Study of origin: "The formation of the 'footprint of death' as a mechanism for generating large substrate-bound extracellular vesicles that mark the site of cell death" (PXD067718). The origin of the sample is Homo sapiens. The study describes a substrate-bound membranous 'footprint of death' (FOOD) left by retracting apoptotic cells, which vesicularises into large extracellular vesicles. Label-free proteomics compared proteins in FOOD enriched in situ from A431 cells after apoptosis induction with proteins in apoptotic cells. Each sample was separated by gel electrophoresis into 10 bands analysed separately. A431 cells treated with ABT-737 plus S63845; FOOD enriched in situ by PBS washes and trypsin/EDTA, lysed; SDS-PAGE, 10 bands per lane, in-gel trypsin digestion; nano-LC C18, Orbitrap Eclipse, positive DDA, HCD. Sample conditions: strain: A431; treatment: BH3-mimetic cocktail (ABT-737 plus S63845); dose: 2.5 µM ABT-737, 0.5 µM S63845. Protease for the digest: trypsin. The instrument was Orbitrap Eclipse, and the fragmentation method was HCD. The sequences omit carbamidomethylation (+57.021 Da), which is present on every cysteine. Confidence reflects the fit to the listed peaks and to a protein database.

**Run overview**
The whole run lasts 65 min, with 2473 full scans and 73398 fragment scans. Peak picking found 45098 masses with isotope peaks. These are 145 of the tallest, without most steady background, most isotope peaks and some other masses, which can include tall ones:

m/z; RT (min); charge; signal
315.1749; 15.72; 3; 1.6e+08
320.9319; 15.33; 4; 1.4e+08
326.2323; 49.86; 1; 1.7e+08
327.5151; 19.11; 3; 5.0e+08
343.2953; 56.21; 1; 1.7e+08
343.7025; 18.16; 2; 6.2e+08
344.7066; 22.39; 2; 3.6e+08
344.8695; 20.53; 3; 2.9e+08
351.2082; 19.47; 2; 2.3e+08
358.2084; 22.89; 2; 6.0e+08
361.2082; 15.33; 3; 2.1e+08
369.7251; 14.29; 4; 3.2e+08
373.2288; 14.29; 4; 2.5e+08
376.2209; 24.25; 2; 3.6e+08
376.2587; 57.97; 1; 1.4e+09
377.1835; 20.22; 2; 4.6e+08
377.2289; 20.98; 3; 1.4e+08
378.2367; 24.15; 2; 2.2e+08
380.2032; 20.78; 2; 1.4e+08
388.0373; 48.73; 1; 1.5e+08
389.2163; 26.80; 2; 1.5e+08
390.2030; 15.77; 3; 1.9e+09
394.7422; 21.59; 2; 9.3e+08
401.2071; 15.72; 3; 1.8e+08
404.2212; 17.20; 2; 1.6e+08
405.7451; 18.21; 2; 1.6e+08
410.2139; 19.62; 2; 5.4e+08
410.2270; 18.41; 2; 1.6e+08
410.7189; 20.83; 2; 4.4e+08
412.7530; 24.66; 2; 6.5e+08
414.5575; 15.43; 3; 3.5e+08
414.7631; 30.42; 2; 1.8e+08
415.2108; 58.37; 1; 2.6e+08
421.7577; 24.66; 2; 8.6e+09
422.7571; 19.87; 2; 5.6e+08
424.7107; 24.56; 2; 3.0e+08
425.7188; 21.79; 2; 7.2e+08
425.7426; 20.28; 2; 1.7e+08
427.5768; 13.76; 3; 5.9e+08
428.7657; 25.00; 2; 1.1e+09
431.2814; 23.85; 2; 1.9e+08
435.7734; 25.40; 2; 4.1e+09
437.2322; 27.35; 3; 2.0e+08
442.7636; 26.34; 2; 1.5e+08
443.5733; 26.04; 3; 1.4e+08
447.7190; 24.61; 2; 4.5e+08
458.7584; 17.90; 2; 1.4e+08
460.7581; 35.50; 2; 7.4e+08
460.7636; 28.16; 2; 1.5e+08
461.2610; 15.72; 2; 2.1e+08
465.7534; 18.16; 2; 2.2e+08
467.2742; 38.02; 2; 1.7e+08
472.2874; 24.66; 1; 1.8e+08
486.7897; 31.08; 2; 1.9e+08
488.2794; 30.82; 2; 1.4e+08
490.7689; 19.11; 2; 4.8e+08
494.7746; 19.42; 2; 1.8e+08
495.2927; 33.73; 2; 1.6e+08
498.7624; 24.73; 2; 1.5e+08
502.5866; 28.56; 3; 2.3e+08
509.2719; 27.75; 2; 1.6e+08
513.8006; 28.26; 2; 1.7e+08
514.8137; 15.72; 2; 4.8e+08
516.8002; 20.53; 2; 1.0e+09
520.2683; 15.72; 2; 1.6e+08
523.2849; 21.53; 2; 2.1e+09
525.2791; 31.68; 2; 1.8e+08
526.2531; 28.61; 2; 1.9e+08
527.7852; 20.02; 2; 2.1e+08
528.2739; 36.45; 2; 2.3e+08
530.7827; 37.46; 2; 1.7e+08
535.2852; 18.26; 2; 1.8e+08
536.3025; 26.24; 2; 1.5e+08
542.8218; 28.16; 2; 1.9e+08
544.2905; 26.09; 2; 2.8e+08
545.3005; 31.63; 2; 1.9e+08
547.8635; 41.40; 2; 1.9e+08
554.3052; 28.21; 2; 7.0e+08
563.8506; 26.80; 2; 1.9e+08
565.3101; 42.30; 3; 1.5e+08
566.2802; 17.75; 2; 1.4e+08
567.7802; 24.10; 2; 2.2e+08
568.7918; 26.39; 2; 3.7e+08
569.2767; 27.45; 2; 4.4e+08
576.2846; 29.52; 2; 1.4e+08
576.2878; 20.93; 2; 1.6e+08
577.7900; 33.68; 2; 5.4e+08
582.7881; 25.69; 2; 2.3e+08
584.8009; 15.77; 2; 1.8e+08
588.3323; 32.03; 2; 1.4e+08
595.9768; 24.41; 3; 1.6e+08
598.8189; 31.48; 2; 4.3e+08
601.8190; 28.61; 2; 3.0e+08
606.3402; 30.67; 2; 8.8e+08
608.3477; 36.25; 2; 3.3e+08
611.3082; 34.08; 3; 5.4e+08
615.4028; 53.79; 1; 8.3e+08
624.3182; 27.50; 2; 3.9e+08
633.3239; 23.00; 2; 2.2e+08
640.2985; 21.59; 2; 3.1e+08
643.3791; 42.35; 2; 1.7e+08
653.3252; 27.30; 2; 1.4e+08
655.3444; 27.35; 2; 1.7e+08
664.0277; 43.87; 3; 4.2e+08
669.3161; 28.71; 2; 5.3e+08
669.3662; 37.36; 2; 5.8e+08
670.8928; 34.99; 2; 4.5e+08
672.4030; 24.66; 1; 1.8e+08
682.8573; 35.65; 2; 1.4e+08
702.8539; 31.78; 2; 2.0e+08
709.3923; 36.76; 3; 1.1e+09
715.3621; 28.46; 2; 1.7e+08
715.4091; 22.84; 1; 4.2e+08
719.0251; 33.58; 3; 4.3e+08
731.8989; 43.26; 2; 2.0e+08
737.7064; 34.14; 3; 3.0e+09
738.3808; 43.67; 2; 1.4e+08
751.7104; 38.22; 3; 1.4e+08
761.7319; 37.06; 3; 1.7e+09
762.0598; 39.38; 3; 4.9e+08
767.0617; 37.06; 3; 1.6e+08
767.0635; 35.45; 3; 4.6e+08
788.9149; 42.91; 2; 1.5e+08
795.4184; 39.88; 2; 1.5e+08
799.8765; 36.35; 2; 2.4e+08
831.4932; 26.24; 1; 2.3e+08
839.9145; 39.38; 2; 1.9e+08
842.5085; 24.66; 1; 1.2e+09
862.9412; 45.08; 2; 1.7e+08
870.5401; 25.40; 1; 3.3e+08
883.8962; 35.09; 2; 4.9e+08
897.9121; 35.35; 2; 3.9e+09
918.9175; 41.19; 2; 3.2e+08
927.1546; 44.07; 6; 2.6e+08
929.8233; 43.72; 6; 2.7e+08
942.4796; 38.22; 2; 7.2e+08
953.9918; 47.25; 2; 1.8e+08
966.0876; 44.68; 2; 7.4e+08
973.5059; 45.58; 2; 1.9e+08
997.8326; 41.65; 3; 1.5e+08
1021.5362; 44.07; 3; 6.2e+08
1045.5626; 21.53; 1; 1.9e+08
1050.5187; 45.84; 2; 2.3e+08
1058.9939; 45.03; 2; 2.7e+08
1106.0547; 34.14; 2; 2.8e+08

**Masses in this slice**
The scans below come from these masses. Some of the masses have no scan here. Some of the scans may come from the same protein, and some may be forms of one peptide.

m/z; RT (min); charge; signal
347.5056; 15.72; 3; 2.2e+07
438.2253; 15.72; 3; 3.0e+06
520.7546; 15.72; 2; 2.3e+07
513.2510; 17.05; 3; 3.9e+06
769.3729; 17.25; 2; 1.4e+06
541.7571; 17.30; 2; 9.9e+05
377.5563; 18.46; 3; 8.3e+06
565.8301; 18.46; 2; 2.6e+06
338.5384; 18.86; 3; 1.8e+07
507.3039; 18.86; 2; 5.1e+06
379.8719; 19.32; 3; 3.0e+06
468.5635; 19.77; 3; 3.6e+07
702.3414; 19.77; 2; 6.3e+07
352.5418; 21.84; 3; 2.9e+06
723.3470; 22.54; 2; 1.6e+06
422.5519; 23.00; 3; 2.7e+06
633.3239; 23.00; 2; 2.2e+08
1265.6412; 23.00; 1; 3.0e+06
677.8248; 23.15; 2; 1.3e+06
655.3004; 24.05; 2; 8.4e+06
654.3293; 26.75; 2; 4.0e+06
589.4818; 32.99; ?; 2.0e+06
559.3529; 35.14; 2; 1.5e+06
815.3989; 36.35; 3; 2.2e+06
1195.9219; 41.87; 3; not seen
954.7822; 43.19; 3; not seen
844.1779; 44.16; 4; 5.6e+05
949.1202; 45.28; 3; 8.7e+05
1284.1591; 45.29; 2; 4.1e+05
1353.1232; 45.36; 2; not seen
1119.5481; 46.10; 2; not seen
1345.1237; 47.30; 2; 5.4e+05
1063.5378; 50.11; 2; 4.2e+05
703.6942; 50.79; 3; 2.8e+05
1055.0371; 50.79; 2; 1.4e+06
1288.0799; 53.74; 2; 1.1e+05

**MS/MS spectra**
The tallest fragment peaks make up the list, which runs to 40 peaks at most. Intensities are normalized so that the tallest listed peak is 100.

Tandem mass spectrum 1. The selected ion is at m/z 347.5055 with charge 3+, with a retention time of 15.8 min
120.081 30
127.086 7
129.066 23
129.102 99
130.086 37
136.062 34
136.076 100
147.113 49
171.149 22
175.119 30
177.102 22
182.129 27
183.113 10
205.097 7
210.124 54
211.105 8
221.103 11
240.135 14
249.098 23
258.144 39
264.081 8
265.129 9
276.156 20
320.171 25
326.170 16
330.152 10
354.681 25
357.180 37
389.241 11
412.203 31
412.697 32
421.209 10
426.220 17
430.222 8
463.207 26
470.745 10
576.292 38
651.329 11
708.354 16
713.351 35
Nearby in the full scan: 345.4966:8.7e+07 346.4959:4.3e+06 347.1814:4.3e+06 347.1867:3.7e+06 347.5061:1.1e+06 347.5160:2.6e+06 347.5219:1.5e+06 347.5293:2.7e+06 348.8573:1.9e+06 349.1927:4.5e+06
Ion assignments:
175.119: y1
426.220: y3
651.329: y5
326.170: y5(2+)
708.354: y6
354.681: y6(2+)
129.066: b2
120.081: immonium F
Proposed sequence: GAGFGPQHNR (99%)
Source protein: OCIA domain-containing protein 2 (OCIAD2, Q56VL3)

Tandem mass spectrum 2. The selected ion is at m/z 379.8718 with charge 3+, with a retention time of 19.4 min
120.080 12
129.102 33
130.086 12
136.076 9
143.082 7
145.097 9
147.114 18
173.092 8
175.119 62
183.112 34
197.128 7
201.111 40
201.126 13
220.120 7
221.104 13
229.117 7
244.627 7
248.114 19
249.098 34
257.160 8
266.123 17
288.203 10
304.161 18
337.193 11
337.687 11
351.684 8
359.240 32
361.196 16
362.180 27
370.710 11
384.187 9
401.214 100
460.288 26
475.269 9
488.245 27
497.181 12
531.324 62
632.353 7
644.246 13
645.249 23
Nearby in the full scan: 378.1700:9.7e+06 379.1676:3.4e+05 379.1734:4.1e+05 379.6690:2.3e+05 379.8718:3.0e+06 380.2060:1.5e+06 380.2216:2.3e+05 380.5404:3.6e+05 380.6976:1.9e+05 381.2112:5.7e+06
Ion assignments:
175.119: y1
304.161: y2
401.214: y3
201.111: y3(2+)
488.245: y4
244.627: y4(2+)
266.123: b2
384.187: y3-NH3
248.114: b2-H2O
249.098: b2-NH3
361.196: b3-H2O
362.180: b3-NH3
475.269: b4-NH3
632.353: b6-H2O
Proposed sequence: QHLLGTSPER (99%)
Source protein: Protein THEM6 (THEM6, Q8WUY1)

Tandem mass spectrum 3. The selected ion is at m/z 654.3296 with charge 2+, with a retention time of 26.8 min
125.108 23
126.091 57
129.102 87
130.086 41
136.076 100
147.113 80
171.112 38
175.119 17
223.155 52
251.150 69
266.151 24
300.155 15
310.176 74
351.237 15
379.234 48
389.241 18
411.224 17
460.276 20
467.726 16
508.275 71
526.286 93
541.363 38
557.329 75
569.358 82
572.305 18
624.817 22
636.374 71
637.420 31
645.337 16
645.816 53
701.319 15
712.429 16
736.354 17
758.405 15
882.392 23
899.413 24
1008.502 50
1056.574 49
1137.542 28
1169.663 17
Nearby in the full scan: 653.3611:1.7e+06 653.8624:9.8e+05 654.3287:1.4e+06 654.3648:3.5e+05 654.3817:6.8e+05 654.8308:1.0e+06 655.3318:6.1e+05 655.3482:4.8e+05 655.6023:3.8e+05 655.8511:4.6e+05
Ion assignments:
147.113: y1
310.176: y2
572.305: y4
758.405: y6
1008.502: y8
1137.542: y9
171.112: b1
300.155: b2
736.354: b6
899.413: b7
129.102: y1-H2O
130.086: y1-NH3
882.392: b7-NH3
645.816: p-NH3(2+)
136.076: immonium Y
Proposed sequence: [+42.0106]-KESYSVYVYK (90%)
Source protein: Histone H2B type 1-D (H2BC5, P58876) (or a close relative)

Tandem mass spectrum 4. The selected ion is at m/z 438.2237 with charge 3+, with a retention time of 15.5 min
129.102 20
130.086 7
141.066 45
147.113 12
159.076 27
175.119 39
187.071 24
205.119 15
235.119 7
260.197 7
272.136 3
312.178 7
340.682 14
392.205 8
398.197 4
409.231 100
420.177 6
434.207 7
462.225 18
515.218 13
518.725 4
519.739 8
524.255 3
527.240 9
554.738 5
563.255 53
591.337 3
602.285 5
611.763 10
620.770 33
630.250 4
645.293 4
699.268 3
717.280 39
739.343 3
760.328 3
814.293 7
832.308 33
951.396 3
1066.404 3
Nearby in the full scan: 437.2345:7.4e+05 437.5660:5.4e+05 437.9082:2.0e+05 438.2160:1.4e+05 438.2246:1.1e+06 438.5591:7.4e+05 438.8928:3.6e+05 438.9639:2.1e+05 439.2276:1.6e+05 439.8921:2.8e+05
Ion assignments: -
Proposed sequence: unknown

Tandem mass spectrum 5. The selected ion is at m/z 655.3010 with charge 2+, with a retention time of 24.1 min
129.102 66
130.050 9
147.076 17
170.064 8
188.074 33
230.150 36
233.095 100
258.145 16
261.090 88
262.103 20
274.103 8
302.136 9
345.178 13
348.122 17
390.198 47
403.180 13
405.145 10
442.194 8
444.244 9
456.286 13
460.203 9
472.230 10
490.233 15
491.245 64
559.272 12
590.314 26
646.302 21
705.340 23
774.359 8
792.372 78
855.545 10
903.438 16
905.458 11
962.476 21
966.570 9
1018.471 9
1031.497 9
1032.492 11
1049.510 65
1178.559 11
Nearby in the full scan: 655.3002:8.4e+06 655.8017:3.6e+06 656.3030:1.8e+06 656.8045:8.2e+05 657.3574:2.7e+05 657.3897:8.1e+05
Ion assignments:
147.076: y1
262.103: y2
390.198: y3
491.245: y4
590.314: y5
705.340: y6
792.372: y7
905.458: y8
962.476: y9
1049.510: y10
1178.559: y11
261.090: b2
348.122: b3
405.145: b4
130.050: y1-NH3
774.359: y7-H2O
1031.497: y10-H2O
1032.492: y10-NH3
233.095: a2
230.150: internal-TK
258.145: internal-SGL
274.103: internal-ESG
302.136: internal-SDV
345.178: internal-TKD
403.180: internal-SDVT
444.244: internal-DVTK
Proposed sequence: MESGLSDVTKDQ (99%)
Source protein: Protein THEM6 (THEM6, Q8WUY1)

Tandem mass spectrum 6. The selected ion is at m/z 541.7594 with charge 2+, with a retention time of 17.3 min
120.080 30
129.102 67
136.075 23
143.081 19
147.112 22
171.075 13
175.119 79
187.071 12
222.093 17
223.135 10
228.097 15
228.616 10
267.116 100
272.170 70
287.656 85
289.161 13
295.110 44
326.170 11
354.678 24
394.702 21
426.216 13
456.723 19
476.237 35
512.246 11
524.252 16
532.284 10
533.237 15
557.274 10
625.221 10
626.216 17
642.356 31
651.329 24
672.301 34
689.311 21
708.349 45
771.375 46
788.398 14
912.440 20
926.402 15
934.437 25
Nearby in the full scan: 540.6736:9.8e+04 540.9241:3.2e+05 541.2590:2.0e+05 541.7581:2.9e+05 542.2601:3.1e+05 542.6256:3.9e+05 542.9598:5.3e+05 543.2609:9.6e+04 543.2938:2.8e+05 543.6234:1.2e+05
Relative to scan 1, this peptide measures about 42.01 Da heavier. Shared peaks include that scan's y1, y3, y5, y5(2+), y6 and y6(2+). Moved by the same mass: that scan's b2 to 171.075.
Ion assignments:
175.119: y1
289.161: y2
426.216: y3
651.329: y5
326.170: y5(2+)
708.349: y6
354.678: y6(2+)
912.440: y8
456.723: y8(2+)
171.075: b2
228.097: b3
143.081: a2
533.237: p-NH3(2+)
120.080: immonium F
Proposed sequence: [+42.0106]-GAGFGPQHNR (80%)
Source protein: OCIA domain-containing protein 2 (OCIAD2, Q56VL3), if the peptide is right

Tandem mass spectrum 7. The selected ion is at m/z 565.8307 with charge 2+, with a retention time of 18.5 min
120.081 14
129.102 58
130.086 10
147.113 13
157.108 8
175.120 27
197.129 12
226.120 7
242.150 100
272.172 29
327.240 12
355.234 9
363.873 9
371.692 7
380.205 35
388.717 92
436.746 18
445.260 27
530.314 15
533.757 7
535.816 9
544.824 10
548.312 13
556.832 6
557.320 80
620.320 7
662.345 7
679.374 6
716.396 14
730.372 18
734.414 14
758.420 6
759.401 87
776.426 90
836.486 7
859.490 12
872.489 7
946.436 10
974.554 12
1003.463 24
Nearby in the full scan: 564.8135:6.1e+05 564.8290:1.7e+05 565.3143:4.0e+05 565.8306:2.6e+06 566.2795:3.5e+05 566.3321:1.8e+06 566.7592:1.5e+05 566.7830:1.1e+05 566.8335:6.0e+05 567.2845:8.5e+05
Ion assignments:
175.120: y1
272.172: y2
679.374: y5
776.426: y6
388.717: y6(2+)
445.260: y7(2+)
530.314: y9(2+)
242.150: b3
355.234: b4
859.490: b8
157.108: y1-H2O
662.345: y5-NH3
759.401: y6-NH3
380.205: y6-NH3(2+)
872.489: y7-NH3
436.746: y7-NH3(2+)
327.240: a4
557.320: p-NH3(2+)
Proposed sequence: AGLLPNHRPR (99%)
Source protein: Large ribosomal subunit protein mL66 (MRPS18A, Q9NVS2)

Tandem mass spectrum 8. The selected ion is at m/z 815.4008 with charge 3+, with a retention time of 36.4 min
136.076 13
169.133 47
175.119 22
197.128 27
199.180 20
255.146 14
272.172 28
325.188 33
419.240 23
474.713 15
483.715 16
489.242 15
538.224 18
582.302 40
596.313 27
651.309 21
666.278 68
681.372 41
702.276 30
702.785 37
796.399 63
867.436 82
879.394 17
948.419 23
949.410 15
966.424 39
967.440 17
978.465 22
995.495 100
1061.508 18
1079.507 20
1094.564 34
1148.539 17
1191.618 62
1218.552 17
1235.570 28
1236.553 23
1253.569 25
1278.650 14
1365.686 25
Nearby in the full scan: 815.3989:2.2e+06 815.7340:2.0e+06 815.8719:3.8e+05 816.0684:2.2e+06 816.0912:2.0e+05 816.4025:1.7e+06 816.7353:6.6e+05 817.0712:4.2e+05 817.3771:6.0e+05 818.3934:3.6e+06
Ion assignments:
175.119: y1
272.172: y2
419.240: y3
582.302: y4
681.372: y5
796.399: y6
867.436: y7
995.495: y8
1094.564: y9
1191.618: y10
596.313: y10(2+)
1278.650: y11
1365.686: y12
538.224: b5
651.309: b6
879.394: b8
966.424: b9
483.715: b9(2+)
1079.507: b10
1253.569: b12
255.146: y2-NH3
978.465: y8-NH3
489.242: y8-H2O(2+)
948.419: b9-H2O
949.410: b9-NH3
474.713: b9-H2O(2+)
1061.508: b10-H2O
1148.539: b11-H2O
1235.570: b12-H2O
1236.553: b12-NH3
169.133: internal-PV-CO
197.128: internal-PV
325.188: internal-PVQ
136.076: immonium Y
Proposed sequence: LDDGHLNNSLSSPVQADVYFPR (99%)
Source protein: Galectin-related protein (LGALSL, Q3ZCW2)

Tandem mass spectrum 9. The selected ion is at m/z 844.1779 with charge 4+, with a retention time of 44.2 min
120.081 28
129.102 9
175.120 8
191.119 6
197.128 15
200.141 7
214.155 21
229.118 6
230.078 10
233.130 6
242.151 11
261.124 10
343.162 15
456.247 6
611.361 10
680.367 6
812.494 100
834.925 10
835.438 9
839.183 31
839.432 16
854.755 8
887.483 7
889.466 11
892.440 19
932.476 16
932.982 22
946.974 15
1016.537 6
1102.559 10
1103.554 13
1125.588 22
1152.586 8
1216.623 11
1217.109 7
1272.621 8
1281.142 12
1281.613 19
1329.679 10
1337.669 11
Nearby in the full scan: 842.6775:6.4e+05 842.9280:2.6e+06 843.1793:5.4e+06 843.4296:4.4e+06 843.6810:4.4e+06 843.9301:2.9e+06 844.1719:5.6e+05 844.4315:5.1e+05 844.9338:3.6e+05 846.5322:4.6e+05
Ion assignments:
175.120: y1
1152.586: y9
946.974: y15(2+)
1125.588: y18(2+)
1281.142: b22(2+)
1337.669: b23(2+)
261.124: y4-NH3(2+)
1272.621: b22-NH3(2+)
120.081: immonium F
Proposed sequence: GEEQSAIPYFPFIPDQPFRVEILCEHPR picked at isotope +2 (40%)
Source protein: Galectin-related protein (LGALSL, Q3ZCW2), if the peptide is right

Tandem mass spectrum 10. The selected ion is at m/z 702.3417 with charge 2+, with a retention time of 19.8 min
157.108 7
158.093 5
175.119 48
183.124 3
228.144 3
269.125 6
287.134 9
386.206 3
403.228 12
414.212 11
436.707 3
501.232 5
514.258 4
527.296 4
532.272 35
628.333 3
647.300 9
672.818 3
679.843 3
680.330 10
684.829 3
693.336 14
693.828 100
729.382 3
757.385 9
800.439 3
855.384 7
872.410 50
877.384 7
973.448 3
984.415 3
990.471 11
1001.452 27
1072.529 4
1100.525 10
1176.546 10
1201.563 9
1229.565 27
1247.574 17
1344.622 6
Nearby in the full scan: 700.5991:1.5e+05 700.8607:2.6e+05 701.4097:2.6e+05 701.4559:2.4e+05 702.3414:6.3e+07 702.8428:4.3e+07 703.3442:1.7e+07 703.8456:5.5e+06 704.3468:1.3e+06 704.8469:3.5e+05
Ion assignments:
175.119: y1
403.228: y3
532.272: y4
647.300: y5
877.384: y7
990.471: y8
1176.546: y10
1247.574: y11
228.144: b2
414.212: b4
527.296: b5
628.333: b6
757.385: b7
872.410: b8
436.707: b8(2+)
1001.452: b9
501.232: b9(2+)
1100.525: b10
1229.565: b11
157.108: y1-H2O
158.093: y1-NH3
287.134: y2-NH3
386.206: y3-NH3
514.258: y4-H2O
973.448: y8-NH3
855.384: b8-NH3
984.415: b9-NH3
1072.529: a10
1201.563: a11
693.336: p-H2O(2+)
693.828: p-NH3(2+)
Proposed sequence: RAGELTEDEVER (99%)
Source protein: Small ribosomal subunit protein uS13 (RPS18, P62269)

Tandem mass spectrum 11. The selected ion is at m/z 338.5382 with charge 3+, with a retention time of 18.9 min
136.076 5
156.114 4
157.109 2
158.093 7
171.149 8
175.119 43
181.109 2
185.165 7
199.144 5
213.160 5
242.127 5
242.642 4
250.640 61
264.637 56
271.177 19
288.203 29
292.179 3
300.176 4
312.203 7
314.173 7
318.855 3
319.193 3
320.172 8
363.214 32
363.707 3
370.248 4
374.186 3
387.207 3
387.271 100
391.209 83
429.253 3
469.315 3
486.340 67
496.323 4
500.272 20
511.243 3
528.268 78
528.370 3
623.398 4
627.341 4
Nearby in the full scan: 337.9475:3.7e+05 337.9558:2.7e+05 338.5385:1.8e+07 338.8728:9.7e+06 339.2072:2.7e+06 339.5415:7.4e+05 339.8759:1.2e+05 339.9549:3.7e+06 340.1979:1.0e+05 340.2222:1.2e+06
Ion assignments:
175.119: y1
288.203: y2
387.271: y3
486.340: y4
623.398: y5
312.203: y5(2+)
429.253: y7(2+)
320.172: b2
391.209: b3
528.268: b4
264.637: b4(2+)
627.341: b5
314.173: b5(2+)
363.707: b6(2+)
157.109: y1-H2O
158.093: y1-NH3
271.177: y2-NH3
370.248: y3-NH3
469.315: y4-NH3
374.186: b3-NH3
511.243: b4-NH3
292.179: a2
363.214: a3
500.272: a4
171.149: internal-VV-CO
185.165: internal-VL-CO
199.144: internal-VV
213.160: internal-VL
136.076: immonium Y
Proposed sequence: RYAHVVLR (99%)
Source protein: Small ribosomal subunit protein uS13 (RPS18, P62269)

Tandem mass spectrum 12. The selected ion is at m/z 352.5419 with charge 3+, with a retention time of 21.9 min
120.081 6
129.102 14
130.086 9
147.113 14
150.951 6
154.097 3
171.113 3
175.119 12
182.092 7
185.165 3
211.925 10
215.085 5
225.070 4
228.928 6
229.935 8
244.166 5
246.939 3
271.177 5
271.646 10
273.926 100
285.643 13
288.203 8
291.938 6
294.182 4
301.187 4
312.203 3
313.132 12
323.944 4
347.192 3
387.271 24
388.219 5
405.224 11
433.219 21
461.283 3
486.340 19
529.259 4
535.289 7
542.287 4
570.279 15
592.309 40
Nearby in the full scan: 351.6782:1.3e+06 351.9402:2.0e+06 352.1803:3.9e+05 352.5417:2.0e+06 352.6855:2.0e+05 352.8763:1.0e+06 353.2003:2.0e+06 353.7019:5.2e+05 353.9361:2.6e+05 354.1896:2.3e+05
Against scan 11, this peptide measures about 42.01 Da heavier. Recurring here: scan 11's y1, y2, y3, y4 and y5(2+). Shifted by that mass, divided by the ion's charge: scan 11's b3 to 433.219, b4 to 570.279, b4(2+) to 285.643.
Ion assignments:
175.119: y1
288.203: y2
387.271: y3
486.340: y4
312.203: y5(2+)
433.219: b3
570.279: b4
285.643: b4(2+)
271.177: y2-NH3
405.224: a3
542.287: a4
Proposed sequence: [+42.0106]-RYAHVVLR (85%)
Source protein: Small ribosomal subunit protein uS13 (RPS18, P62269)

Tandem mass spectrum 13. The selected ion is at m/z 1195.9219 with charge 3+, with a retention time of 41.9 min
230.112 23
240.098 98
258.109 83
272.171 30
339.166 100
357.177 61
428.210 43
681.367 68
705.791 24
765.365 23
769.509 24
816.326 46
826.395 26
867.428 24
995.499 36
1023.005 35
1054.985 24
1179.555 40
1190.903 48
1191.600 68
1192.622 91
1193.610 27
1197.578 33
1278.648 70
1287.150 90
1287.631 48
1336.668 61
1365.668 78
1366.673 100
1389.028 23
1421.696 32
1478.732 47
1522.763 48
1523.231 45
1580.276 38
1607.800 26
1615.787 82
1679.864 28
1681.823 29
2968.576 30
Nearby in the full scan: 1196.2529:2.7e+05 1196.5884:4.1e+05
Against scan 8, this peptide measures about 1141.56 Da heavier. Shared peaks include that scan's y2, y5, y7, y8, y10, y11 and y12.
Ion assignments:
272.171: y2
681.367: y5
867.428: y7
995.499: y8
1191.600: y10
1278.648: y11
1365.668: y12
1679.864: y15
1478.732: y27(2+)
258.109: b3
357.177: b4
428.210: b5
816.326: b9
240.098: b3-H2O
339.166: b4-H2O
1287.150: b26-H2O(2+)
1287.631: b26-NH3(2+)
230.112: a3
1366.673: y12 M+1
Proposed sequence: [+42.0106]-AGSVADSDAVVKLDDGHLNNSLSSPVQADVYFPR (90%)
Source protein: Galectin-related protein (LGALSL, Q3ZCW2)

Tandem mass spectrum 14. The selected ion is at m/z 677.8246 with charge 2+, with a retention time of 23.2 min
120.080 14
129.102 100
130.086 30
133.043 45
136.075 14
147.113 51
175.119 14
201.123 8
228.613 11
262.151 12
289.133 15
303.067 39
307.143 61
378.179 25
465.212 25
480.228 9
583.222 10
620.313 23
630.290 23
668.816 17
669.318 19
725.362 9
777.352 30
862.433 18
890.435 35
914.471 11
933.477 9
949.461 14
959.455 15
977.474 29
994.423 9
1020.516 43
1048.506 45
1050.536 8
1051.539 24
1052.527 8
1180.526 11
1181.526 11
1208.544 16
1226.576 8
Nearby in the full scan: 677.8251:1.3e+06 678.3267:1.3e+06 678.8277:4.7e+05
Ion assignments:
147.113: y1
307.143: y2
378.179: y3
465.212: y4
725.362: y6
620.313: y10(2+)
630.290: b5
777.352: b6
890.435: b7
977.474: b8
1048.506: b9
1208.544: b10
129.102: y1-H2O
130.086: y1-NH3
289.133: y2-H2O
959.455: b8-H2O
480.228: b8-H2O(2+)
1020.516: a9
668.816: p-H2O(2+)
669.318: p-NH3(2+)
201.123: internal-LS
120.080: immonium F
133.043: immonium C(cam)
Proposed sequence: DRTQEFLSACK (99%)
Source protein: Syntaxin-5 (STX5, Q13190)

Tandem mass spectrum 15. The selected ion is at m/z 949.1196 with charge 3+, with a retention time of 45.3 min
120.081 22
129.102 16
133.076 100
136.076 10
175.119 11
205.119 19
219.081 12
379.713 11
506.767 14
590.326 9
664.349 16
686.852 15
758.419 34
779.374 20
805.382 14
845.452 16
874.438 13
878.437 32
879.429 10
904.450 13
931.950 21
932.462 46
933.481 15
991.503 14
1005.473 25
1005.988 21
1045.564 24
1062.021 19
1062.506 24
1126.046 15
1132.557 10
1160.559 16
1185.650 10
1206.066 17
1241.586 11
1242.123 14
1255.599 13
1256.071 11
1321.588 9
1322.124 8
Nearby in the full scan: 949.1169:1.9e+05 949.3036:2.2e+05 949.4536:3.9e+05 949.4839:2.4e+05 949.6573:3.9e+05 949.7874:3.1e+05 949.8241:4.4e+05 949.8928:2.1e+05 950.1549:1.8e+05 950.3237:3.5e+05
Ion assignments:
205.119: y2
506.767: b9(2+)
686.852: b12(2+)
874.438: b15(2+)
931.950: b16(2+)
1005.473: b17(2+)
1062.021: b18(2+)
1126.046: b19(2+)
1206.066: b20(2+)
1255.599: b21(2+)
120.081: immonium F
136.076: immonium Y
Proposed sequence: RRDTAQQGVVNFPYDDFIQCVMSV (90%)
Source protein: Sorcin (SRI, P30626)

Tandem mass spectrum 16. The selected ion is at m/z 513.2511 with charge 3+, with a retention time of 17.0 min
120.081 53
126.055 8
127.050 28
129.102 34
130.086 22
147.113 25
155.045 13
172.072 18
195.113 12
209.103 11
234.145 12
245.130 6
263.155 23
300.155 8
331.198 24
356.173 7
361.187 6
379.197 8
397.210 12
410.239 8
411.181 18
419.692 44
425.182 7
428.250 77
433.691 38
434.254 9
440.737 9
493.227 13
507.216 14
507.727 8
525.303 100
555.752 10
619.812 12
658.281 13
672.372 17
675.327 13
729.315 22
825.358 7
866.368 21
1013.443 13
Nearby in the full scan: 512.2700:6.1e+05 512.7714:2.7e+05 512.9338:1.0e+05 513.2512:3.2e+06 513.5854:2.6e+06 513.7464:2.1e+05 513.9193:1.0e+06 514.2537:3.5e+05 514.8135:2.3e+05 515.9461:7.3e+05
Ion assignments:
147.113: y1
234.145: y2
331.198: y3
428.250: y4
525.303: y5
263.155: y5(2+)
672.372: y6
440.737: y8(2+)
619.812: y11(2+)
172.072: b2
658.281: b6
729.315: b7
866.368: b8
433.691: b8(2+)
1013.443: b9
555.752: b10(2+)
129.102: y1-H2O
130.086: y1-NH3
410.239: y4-H2O
675.327: y12-NH3(2+)
155.045: b2-NH3
425.182: b8-NH3(2+)
195.113: internal-PP
209.103: internal-AH
245.130: internal-FP
356.173: internal-AHF
379.197: internal-PPPS
120.081: immonium F
Proposed sequence: GNQDKDAHFPPPSK (99%)
Source protein: OCIA domain-containing protein 2 (OCIAD2, Q56VL3)

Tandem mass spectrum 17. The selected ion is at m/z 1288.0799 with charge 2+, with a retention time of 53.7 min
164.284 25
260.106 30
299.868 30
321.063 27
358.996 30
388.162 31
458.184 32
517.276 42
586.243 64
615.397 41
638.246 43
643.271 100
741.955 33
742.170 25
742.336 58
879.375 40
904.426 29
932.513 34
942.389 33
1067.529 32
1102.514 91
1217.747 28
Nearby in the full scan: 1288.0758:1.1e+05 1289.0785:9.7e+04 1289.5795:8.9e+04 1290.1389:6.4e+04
Ion assignments:
458.184: b4
586.243: b5
643.271: b6
742.336: b7
1102.514: b10
388.162: internal-QCV
638.246: internal-PYDDF
Proposed sequence: [+42.0106]-DTAQQGVVNFPYDDFIQCVMSV (40%)
Source protein: Sorcin (SRI, P30626), if the peptide is right

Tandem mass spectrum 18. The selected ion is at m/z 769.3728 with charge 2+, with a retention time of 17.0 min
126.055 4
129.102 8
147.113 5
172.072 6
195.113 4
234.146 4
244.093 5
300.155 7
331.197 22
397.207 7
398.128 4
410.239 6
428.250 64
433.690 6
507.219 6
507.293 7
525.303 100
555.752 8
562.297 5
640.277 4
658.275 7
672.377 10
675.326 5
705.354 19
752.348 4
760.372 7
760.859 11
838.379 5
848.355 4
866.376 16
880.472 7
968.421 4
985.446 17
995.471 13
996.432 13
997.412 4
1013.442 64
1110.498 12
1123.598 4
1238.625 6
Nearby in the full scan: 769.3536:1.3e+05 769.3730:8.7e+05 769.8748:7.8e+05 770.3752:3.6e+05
The same neutral mass as scan 16, at another charge and at about the same time. The peaks in common include that scan's b9, b10(2+), y1, y2, y3, y4, y5 and y6.
Ion assignments:
147.113: y1
234.146: y2
331.197: y3
428.250: y4
525.303: y5
672.377: y6
880.472: y8
1123.598: y10
562.297: y10(2+)
1238.625: y11
172.072: b2
658.275: b6
866.376: b8
433.690: b8(2+)
1013.442: b9
507.219: b9(2+)
1110.498: b10
555.752: b10(2+)
129.102: y1-H2O
410.239: y4-H2O
507.293: y5-H2O
675.326: y12-NH3(2+)
398.128: b4-NH3
640.277: b6-H2O
848.355: b8-H2O
996.432: b9-NH3
838.379: a8
985.446: a9
760.372: p-H2O(2+)
760.859: p-NH3(2+)
195.113: internal-PP
244.093: internal-QD
Proposed sequence: GNQDKDAHFPPPSK (99%)
Source protein: OCIA domain-containing protein 2 (OCIAD2, Q56VL3)

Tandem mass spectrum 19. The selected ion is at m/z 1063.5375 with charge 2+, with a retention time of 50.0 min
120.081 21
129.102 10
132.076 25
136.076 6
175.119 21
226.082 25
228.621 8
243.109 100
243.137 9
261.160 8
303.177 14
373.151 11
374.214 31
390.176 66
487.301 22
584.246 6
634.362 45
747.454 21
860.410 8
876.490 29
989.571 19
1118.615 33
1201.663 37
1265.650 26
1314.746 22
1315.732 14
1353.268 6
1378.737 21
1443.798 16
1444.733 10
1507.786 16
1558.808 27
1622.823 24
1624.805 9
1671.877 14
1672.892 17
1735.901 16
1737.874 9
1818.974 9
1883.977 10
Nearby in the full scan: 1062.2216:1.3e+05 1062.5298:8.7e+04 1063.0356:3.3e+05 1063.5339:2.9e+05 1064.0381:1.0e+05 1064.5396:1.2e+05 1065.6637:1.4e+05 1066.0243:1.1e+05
Ion assignments:
175.119: y1
303.177: y2
374.214: y3
487.301: y4
634.362: y5
747.454: y6
876.490: y7
989.571: y8
1118.615: y9
1265.650: y10
1378.737: y11
1507.786: y12
1622.823: y13
1735.901: y14
243.109: b2
390.176: b3
860.410: b7
1201.663: y10-CH4SO
1314.746: y11-CH4SO
1558.808: y13-CH4SO
226.082: b2-NH3
373.151: b3-NH3
261.160: internal-FL
120.081: immonium F
Proposed sequence: NQFLDELM[+15.9949]ELEIFLAQR picked at isotope +1 (99%)
Source protein: CDK5 regulatory subunit-associated protein 3 (CDK5RAP3, Q96JB5)

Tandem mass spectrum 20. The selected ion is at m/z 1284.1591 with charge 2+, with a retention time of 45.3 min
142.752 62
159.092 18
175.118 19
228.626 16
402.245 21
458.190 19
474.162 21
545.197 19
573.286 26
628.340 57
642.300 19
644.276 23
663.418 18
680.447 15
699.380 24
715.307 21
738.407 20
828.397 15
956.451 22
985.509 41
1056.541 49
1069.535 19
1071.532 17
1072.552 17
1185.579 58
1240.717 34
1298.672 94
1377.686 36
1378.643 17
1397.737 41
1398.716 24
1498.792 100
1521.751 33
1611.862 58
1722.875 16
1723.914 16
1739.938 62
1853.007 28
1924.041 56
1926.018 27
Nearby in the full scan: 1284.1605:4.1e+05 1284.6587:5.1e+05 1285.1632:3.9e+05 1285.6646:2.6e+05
Ion assignments:
175.118: y1
402.245: y4
628.340: y6
699.380: y7
985.509: y10
1056.541: y11
1185.579: y12
1298.672: y13
1397.737: y14
1498.792: y15
1611.862: y16
1739.938: y17
1853.007: y18
1924.041: y19
474.162: b4
545.197: b5
644.276: b6
715.307: b7
828.397: b8
956.451: b9
1069.535: b10
1722.875: b17-H2O
159.092: immonium W
Proposed sequence: WGDDAVALQITVLEAGTQAPEGVAR (99%)
Source protein: CDK5 regulatory subunit-associated protein 3 (CDK5RAP3, Q96JB5)

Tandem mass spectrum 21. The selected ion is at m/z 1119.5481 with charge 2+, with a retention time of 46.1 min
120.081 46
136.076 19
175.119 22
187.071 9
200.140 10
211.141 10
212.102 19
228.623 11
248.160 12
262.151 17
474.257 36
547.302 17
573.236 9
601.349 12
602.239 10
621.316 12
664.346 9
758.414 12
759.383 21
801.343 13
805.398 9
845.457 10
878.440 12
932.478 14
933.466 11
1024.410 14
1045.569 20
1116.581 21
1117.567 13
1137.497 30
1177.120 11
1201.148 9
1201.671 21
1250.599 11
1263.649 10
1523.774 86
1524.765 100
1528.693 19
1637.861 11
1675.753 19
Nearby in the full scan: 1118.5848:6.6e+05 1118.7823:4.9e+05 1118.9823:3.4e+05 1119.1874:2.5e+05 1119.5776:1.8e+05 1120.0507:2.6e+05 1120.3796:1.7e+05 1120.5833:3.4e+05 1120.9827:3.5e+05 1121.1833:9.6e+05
Ion assignments:
175.119: y1
547.302: y4
759.383: y6
1116.581: y9
1263.649: y10
1523.774: y12
187.071: b2
602.239: b6
845.457: y14-H2O(2+)
120.081: immonium F
136.076: immonium Y
1524.765: y12 M+1
Proposed sequence: GEEQSAIPYFPFIPDQPFR (90%)
Source protein: Galectin-related protein (LGALSL, Q3ZCW2)

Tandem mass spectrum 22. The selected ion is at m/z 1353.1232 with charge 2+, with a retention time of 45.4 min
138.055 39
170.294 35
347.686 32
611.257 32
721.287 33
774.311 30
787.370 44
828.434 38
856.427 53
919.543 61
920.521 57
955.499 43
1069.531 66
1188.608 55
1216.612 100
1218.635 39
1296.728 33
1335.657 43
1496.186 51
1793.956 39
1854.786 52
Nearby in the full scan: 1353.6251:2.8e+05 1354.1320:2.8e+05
Ion assignments:
611.257: y5
856.427: b8
955.499: b9
1069.531: b10
1216.612: b11
787.370: b14-H2O(2+)
828.434: a8
Proposed sequence: RDTAQQGVVNFPYDDFIQCVM[+15.9949]SV (60%)
Source protein: Sorcin (SRI, P30626), if the peptide is right

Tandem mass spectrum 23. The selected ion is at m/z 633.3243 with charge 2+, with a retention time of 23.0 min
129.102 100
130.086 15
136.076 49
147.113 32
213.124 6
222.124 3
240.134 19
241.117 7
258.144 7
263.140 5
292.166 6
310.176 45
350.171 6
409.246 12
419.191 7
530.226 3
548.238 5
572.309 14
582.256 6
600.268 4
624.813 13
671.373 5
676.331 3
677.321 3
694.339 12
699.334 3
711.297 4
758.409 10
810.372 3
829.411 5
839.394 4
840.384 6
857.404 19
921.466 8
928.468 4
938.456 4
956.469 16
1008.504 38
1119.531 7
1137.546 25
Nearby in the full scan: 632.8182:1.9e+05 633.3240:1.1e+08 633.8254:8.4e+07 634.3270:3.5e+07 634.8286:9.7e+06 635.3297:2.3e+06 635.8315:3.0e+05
Against scan 3, the neutral mass is about 42.01 Da lighter. Shared peaks include that scan's y1, y2, y4, y6, y8 and y9. Shifted by that mass: scan 3's b2 to 258.144, b6 to 694.339, b7 to 857.404.
Ion assignments:
147.113: y1
310.176: y2
409.246: y3
572.309: y4
671.373: y5
758.409: y6
921.466: y7
1008.504: y8
1137.546: y9
258.144: b2
694.339: b6
857.404: b7
956.469: b8
1119.531: b9
129.102: y1-H2O
130.086: y1-NH3
292.166: y2-H2O
240.134: b2-H2O
241.117: b2-NH3
676.331: b6-H2O
677.321: b6-NH3
839.394: b7-H2O
840.384: b7-NH3
938.456: b8-H2O
829.411: a7
624.813: p-NH3(2+)
263.140: internal-VY
350.171: internal-YSV
136.076: immonium Y
Proposed sequence: KESYSVYVYK (99%)
Source protein: Histone H2B type 1-D (H2BC5, P58876) (or a close relative)

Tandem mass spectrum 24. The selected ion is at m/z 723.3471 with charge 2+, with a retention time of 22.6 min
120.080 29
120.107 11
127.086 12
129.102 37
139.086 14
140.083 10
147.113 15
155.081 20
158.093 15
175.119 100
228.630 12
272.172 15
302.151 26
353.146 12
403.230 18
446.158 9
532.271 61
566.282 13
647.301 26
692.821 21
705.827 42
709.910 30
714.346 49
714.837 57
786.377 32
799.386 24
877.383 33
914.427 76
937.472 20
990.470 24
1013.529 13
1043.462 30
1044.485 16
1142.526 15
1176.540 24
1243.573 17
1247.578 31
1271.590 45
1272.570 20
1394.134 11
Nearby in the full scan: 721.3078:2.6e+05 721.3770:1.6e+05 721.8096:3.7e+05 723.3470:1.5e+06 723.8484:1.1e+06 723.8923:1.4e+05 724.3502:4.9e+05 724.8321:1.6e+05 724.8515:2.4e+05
Against scan 10, the neutral mass is about 42.01 Da heavier. Shared peaks include scan 10's y1, y3, y4, y5, y7, y8, y10 and y11. Moved by the same mass: that scan's b7 to 799.386, b8 to 914.427, b9 to 1043.462, b10 to 1142.526, b11 to 1271.590.
Ion assignments:
175.119: y1
403.230: y3
532.271: y4
647.301: y5
877.383: y7
990.470: y8
1176.540: y10
1247.578: y11
799.386: b7
914.427: b8
1043.462: b9
1142.526: b10
1271.590: b11
158.093: y1-NH3
1243.573: a11
714.346: p-H2O(2+)
714.837: p-NH3(2+)
Proposed sequence: [+42.0106]-RAGELTEDEVER (80%)
Source protein: Small ribosomal subunit protein uS13 (RPS18, P62269), if the peptide is right

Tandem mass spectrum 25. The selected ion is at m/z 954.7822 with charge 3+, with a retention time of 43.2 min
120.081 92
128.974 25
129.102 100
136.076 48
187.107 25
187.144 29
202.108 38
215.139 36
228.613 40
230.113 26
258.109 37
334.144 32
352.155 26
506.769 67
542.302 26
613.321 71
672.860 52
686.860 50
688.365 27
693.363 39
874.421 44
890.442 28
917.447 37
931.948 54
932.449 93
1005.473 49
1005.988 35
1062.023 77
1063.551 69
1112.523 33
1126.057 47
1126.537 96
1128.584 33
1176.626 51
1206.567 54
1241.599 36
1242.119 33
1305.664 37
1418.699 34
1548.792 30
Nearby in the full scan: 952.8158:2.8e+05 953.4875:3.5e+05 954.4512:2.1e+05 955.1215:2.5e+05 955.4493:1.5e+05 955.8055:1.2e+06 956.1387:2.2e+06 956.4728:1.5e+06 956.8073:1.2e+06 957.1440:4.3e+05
Ion assignments:
352.155: y3
506.769: b9(2+)
613.321: b11(2+)
686.860: b12(2+)
874.421: b15(2+)
931.948: b16(2+)
1005.473: b17(2+)
1062.023: b18(2+)
1126.057: b19(2+)
187.107: y2-H2O
334.144: y3-H2O
120.081: immonium F
136.076: immonium Y
932.449: b16(2+) M+1
Proposed sequence: RRDTAQQGVVNFPYDDFIQCVM[+15.9949]SV picked at isotope +1 (70%); or RRDTAQQGVVNFPYDDFIQ[+0.9840]CVM[+15.9949]SV (20%)
A deamidated peptide is hard to tell from a heavier isotope of the unmodified one.
Source protein: Sorcin (SRI, P30626)

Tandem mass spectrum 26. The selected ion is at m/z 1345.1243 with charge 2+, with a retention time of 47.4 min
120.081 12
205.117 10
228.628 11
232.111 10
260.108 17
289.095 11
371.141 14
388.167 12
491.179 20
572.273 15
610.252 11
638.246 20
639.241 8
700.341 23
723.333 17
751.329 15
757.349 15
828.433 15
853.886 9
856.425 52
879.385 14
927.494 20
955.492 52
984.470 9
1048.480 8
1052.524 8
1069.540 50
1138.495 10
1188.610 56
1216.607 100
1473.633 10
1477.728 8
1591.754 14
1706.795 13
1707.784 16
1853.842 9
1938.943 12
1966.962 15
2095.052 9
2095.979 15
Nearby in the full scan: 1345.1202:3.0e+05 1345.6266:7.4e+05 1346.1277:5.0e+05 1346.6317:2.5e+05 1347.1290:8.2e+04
Ion assignments:
205.117: y2
1473.633: y12
572.273: b5
700.341: b6
757.349: b7
856.425: b8
955.492: b9
1069.540: b10
1216.607: b11
1591.754: b14
1706.795: b15
853.886: b15(2+)
1853.842: b16
1966.962: b17
1052.524: b10-NH3
828.433: a8
927.494: a9
1188.610: a11
232.111: internal-CV-CO
260.108: internal-CV
289.095: internal-QC
388.167: internal-QCV
491.179: internal-PYDD
638.246: internal-PYDDF
751.329: internal-PYDDFI
120.081: immonium F
1707.784: b15 M+1
Proposed sequence: RDTAQQGVVNFPYDDFIQCVMSV (99%)
Source protein: Sorcin (SRI, P30626)

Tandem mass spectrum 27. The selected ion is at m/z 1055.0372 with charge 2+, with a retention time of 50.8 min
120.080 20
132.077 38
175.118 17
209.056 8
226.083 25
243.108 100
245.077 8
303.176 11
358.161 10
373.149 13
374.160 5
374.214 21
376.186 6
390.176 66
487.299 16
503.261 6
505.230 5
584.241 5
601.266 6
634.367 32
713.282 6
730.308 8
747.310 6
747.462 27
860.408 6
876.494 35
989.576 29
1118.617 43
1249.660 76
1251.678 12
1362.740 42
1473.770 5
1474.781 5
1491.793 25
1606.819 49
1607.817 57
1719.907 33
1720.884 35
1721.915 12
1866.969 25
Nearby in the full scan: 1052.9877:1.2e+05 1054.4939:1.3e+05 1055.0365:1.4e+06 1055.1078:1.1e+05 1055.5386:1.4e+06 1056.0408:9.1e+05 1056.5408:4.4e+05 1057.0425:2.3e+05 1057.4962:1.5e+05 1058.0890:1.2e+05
Ion assignments:
175.118: y1
303.176: y2
374.214: y3
487.299: y4
634.367: y5
876.494: y7
989.576: y8
1118.617: y9
1249.660: y10
1362.740: y11
1491.793: y12
1606.819: y13
1719.907: y14
1866.969: y15
243.108: b2
390.176: b3
503.261: b4
860.408: b7
1473.770: y12-H2O
226.083: b2-NH3
373.149: b3-NH3
601.266: b5-NH3
730.308: b6-NH3
245.077: internal-DE
358.161: internal-LDE
376.186: internal-FLD
505.230: internal-FLDE
120.080: immonium F
1474.781: y12-H2O M+1
1607.817: y13 M+1
Proposed sequence: NQFLDELMELEIFLAQR (99%)
Source protein: CDK5 regulatory subunit-associated protein 3 (CDK5RAP3, Q96JB5)

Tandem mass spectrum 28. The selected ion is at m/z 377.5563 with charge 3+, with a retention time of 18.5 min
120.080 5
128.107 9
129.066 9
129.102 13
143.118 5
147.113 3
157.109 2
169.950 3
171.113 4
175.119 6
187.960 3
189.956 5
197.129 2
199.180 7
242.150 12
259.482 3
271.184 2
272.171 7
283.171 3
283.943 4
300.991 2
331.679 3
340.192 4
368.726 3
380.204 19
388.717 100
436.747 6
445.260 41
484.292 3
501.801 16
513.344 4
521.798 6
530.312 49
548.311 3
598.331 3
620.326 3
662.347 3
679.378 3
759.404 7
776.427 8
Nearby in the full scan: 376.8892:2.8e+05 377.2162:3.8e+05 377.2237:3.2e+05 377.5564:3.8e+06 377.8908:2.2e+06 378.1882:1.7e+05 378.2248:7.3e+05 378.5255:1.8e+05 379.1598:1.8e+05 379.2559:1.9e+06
The same neutral mass as scan 7, in a different charge state and at about the same time. The peaks in common include that scan's b3, y1, y2, y5, y6, y6(2+), y7(2+) and y9(2+).
Ion assignments:
175.119: y1
272.171: y2
283.171: y4(2+)
679.378: y5
340.192: y5(2+)
776.427: y6
388.717: y6(2+)
445.260: y7(2+)
501.801: y8(2+)
530.312: y9(2+)
129.066: b2
242.150: b3
157.109: y1-H2O
662.347: y5-NH3
331.679: y5-NH3(2+)
759.404: y6-NH3
380.204: y6-NH3(2+)
436.747: y7-NH3(2+)
521.798: y9-NH3(2+)
143.118: internal-GL-CO
171.113: internal-GL
Proposed sequence: AGLLPNHRPR (99%)
Source protein: Large ribosomal subunit protein mL66 (MRPS18A, Q9NVS2)

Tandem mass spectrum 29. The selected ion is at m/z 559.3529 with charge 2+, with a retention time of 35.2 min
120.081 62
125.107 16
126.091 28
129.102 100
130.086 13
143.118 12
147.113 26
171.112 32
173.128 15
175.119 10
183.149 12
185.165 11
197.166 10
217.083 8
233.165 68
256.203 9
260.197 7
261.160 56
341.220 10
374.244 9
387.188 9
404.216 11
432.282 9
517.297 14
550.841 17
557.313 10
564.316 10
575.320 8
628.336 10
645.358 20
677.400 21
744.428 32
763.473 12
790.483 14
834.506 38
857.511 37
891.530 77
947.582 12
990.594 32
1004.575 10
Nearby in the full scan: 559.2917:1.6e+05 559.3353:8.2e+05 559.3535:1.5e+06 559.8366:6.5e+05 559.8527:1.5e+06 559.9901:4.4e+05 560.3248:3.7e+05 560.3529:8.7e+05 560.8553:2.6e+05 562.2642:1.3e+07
Ion assignments:
147.113: y1
260.197: y2
432.282: y4
763.473: y7
834.506: y8
947.582: y9
171.112: b1
129.102: y1-H2O
130.086: y1-NH3
143.118: a1
256.203: a2
550.841: p-NH3(2+)
120.081: immonium F
Proposed sequence: [+42.0106]-KIAFAITAIK (85%)
Source protein: Small ribosomal subunit protein uS13 (RPS18, P62269)

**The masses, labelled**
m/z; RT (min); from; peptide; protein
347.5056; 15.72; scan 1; GAGFGPQHNR; OCIAD2
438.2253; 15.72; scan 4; unlabelled; -
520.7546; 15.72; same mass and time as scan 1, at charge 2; GAGFGPQHNR; OCIAD2
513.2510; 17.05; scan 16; GNQDKDAHFPPPSK; OCIAD2
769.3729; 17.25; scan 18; GNQDKDAHFPPPSK; OCIAD2
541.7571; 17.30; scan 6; [+42.0106]-GAGFGPQHNR (uncertain); OCIAD2, if the peptide is right
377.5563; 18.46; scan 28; AGLLPNHRPR; MRPS18A
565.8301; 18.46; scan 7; AGLLPNHRPR; MRPS18A
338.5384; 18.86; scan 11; RYAHVVLR; RPS18
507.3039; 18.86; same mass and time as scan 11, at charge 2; RYAHVVLR; RPS18
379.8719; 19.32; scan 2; QHLLGTSPER; THEM6
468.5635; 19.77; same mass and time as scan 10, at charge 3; RAGELTEDEVER; RPS18
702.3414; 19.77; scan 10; RAGELTEDEVER; RPS18
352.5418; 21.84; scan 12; [+42.0106]-RYAHVVLR; RPS18
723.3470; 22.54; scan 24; [+42.0106]-RAGELTEDEVER (uncertain); RPS18, if the peptide is right
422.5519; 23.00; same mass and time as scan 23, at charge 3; KESYSVYVYK; H2BC5 (or a close relative)
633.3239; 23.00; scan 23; KESYSVYVYK; H2BC5 (or a close relative)
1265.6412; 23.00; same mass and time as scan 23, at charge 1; KESYSVYVYK; H2BC5 (or a close relative)
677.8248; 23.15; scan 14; DRTQEFLSACK; STX5
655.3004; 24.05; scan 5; MESGLSDVTKDQ; THEM6
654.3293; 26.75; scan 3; [+42.0106]-KESYSVYVYK; H2BC5 (or a close relative)
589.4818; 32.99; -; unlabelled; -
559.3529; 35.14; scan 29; [+42.0106]-KIAFAITAIK; RPS18
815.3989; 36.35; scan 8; LDDGHLNNSLSSPVQADVYFPR; LGALSL
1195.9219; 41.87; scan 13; [+42.0106]-AGSVADSDAVVKLDDGHLNNSLSSPVQADVYFPR; LGALSL
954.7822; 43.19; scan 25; RRDTAQQGVVNFPYDDFIQCVM[+15.9949]SV picked at isotope +1 (uncertain); SRI
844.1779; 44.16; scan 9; GEEQSAIPYFPFIPDQPFRVEILCEHPR picked at isotope +2 (only a guess); LGALSL, if the peptide is right
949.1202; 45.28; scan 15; RRDTAQQGVVNFPYDDFIQCVMSV; SRI
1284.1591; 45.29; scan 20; WGDDAVALQITVLEAGTQAPEGVAR; CDK5RAP3
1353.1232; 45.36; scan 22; RDTAQQGVVNFPYDDFIQCVM[+15.9949]SV (uncertain); SRI, if the peptide is right
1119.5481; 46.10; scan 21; GEEQSAIPYFPFIPDQPFR; LGALSL
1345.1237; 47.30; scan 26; RDTAQQGVVNFPYDDFIQCVMSV; SRI
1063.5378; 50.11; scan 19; NQFLDELM[+15.9949]ELEIFLAQR picked at isotope +1; CDK5RAP3
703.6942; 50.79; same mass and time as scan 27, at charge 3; NQFLDELMELEIFLAQR; CDK5RAP3
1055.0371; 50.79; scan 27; NQFLDELMELEIFLAQR; CDK5RAP3
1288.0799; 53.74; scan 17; [+42.0106]-DTAQQGVVNFPYDDFIQCVMSV (only a guess); SRI, if the peptide is right

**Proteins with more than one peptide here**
- Scans 1, 16 and 18: 2 peptides of OCIA domain-containing protein 2 (OCIAD2, Q56VL3). These scans cover residues 8-21 and 119-128 of its 154 residues. Scan 6 may belong here too.
- Scans 2 and 5: 2 peptides of Protein THEM6 (THEM6, Q8WUY1). These scans cover residues 153-162 and 197-208 of its 208 residues.
- Scans 8, 13 and 21: 3 peptides of Galectin-related protein (LGALSL, Q3ZCW2). These scans cover residues 2-35 and 107-125 of its 172 residues. Scan 9 may belong here too.
- Scans 10, 11, 12 and 29: 3 peptides of Small ribosomal subunit protein uS13 (RPS18, P62269). These scans cover residues 25-34, 39-46 and 55-66 of its 152 residues. Scan 24 may belong here too.
- Scans 15, 25 and 26: 2 peptides of Sorcin (SRI, P30626). These scans cover residues 175-198 of its 198 residues. Scans 17 and 22 may belong here too.
- Scans 19, 20 and 27: 2 peptides of CDK5 regulatory subunit-associated protein 3 (CDK5RAP3, Q96JB5). These scans cover residues 312-336 and 351-367 of its 506 residues.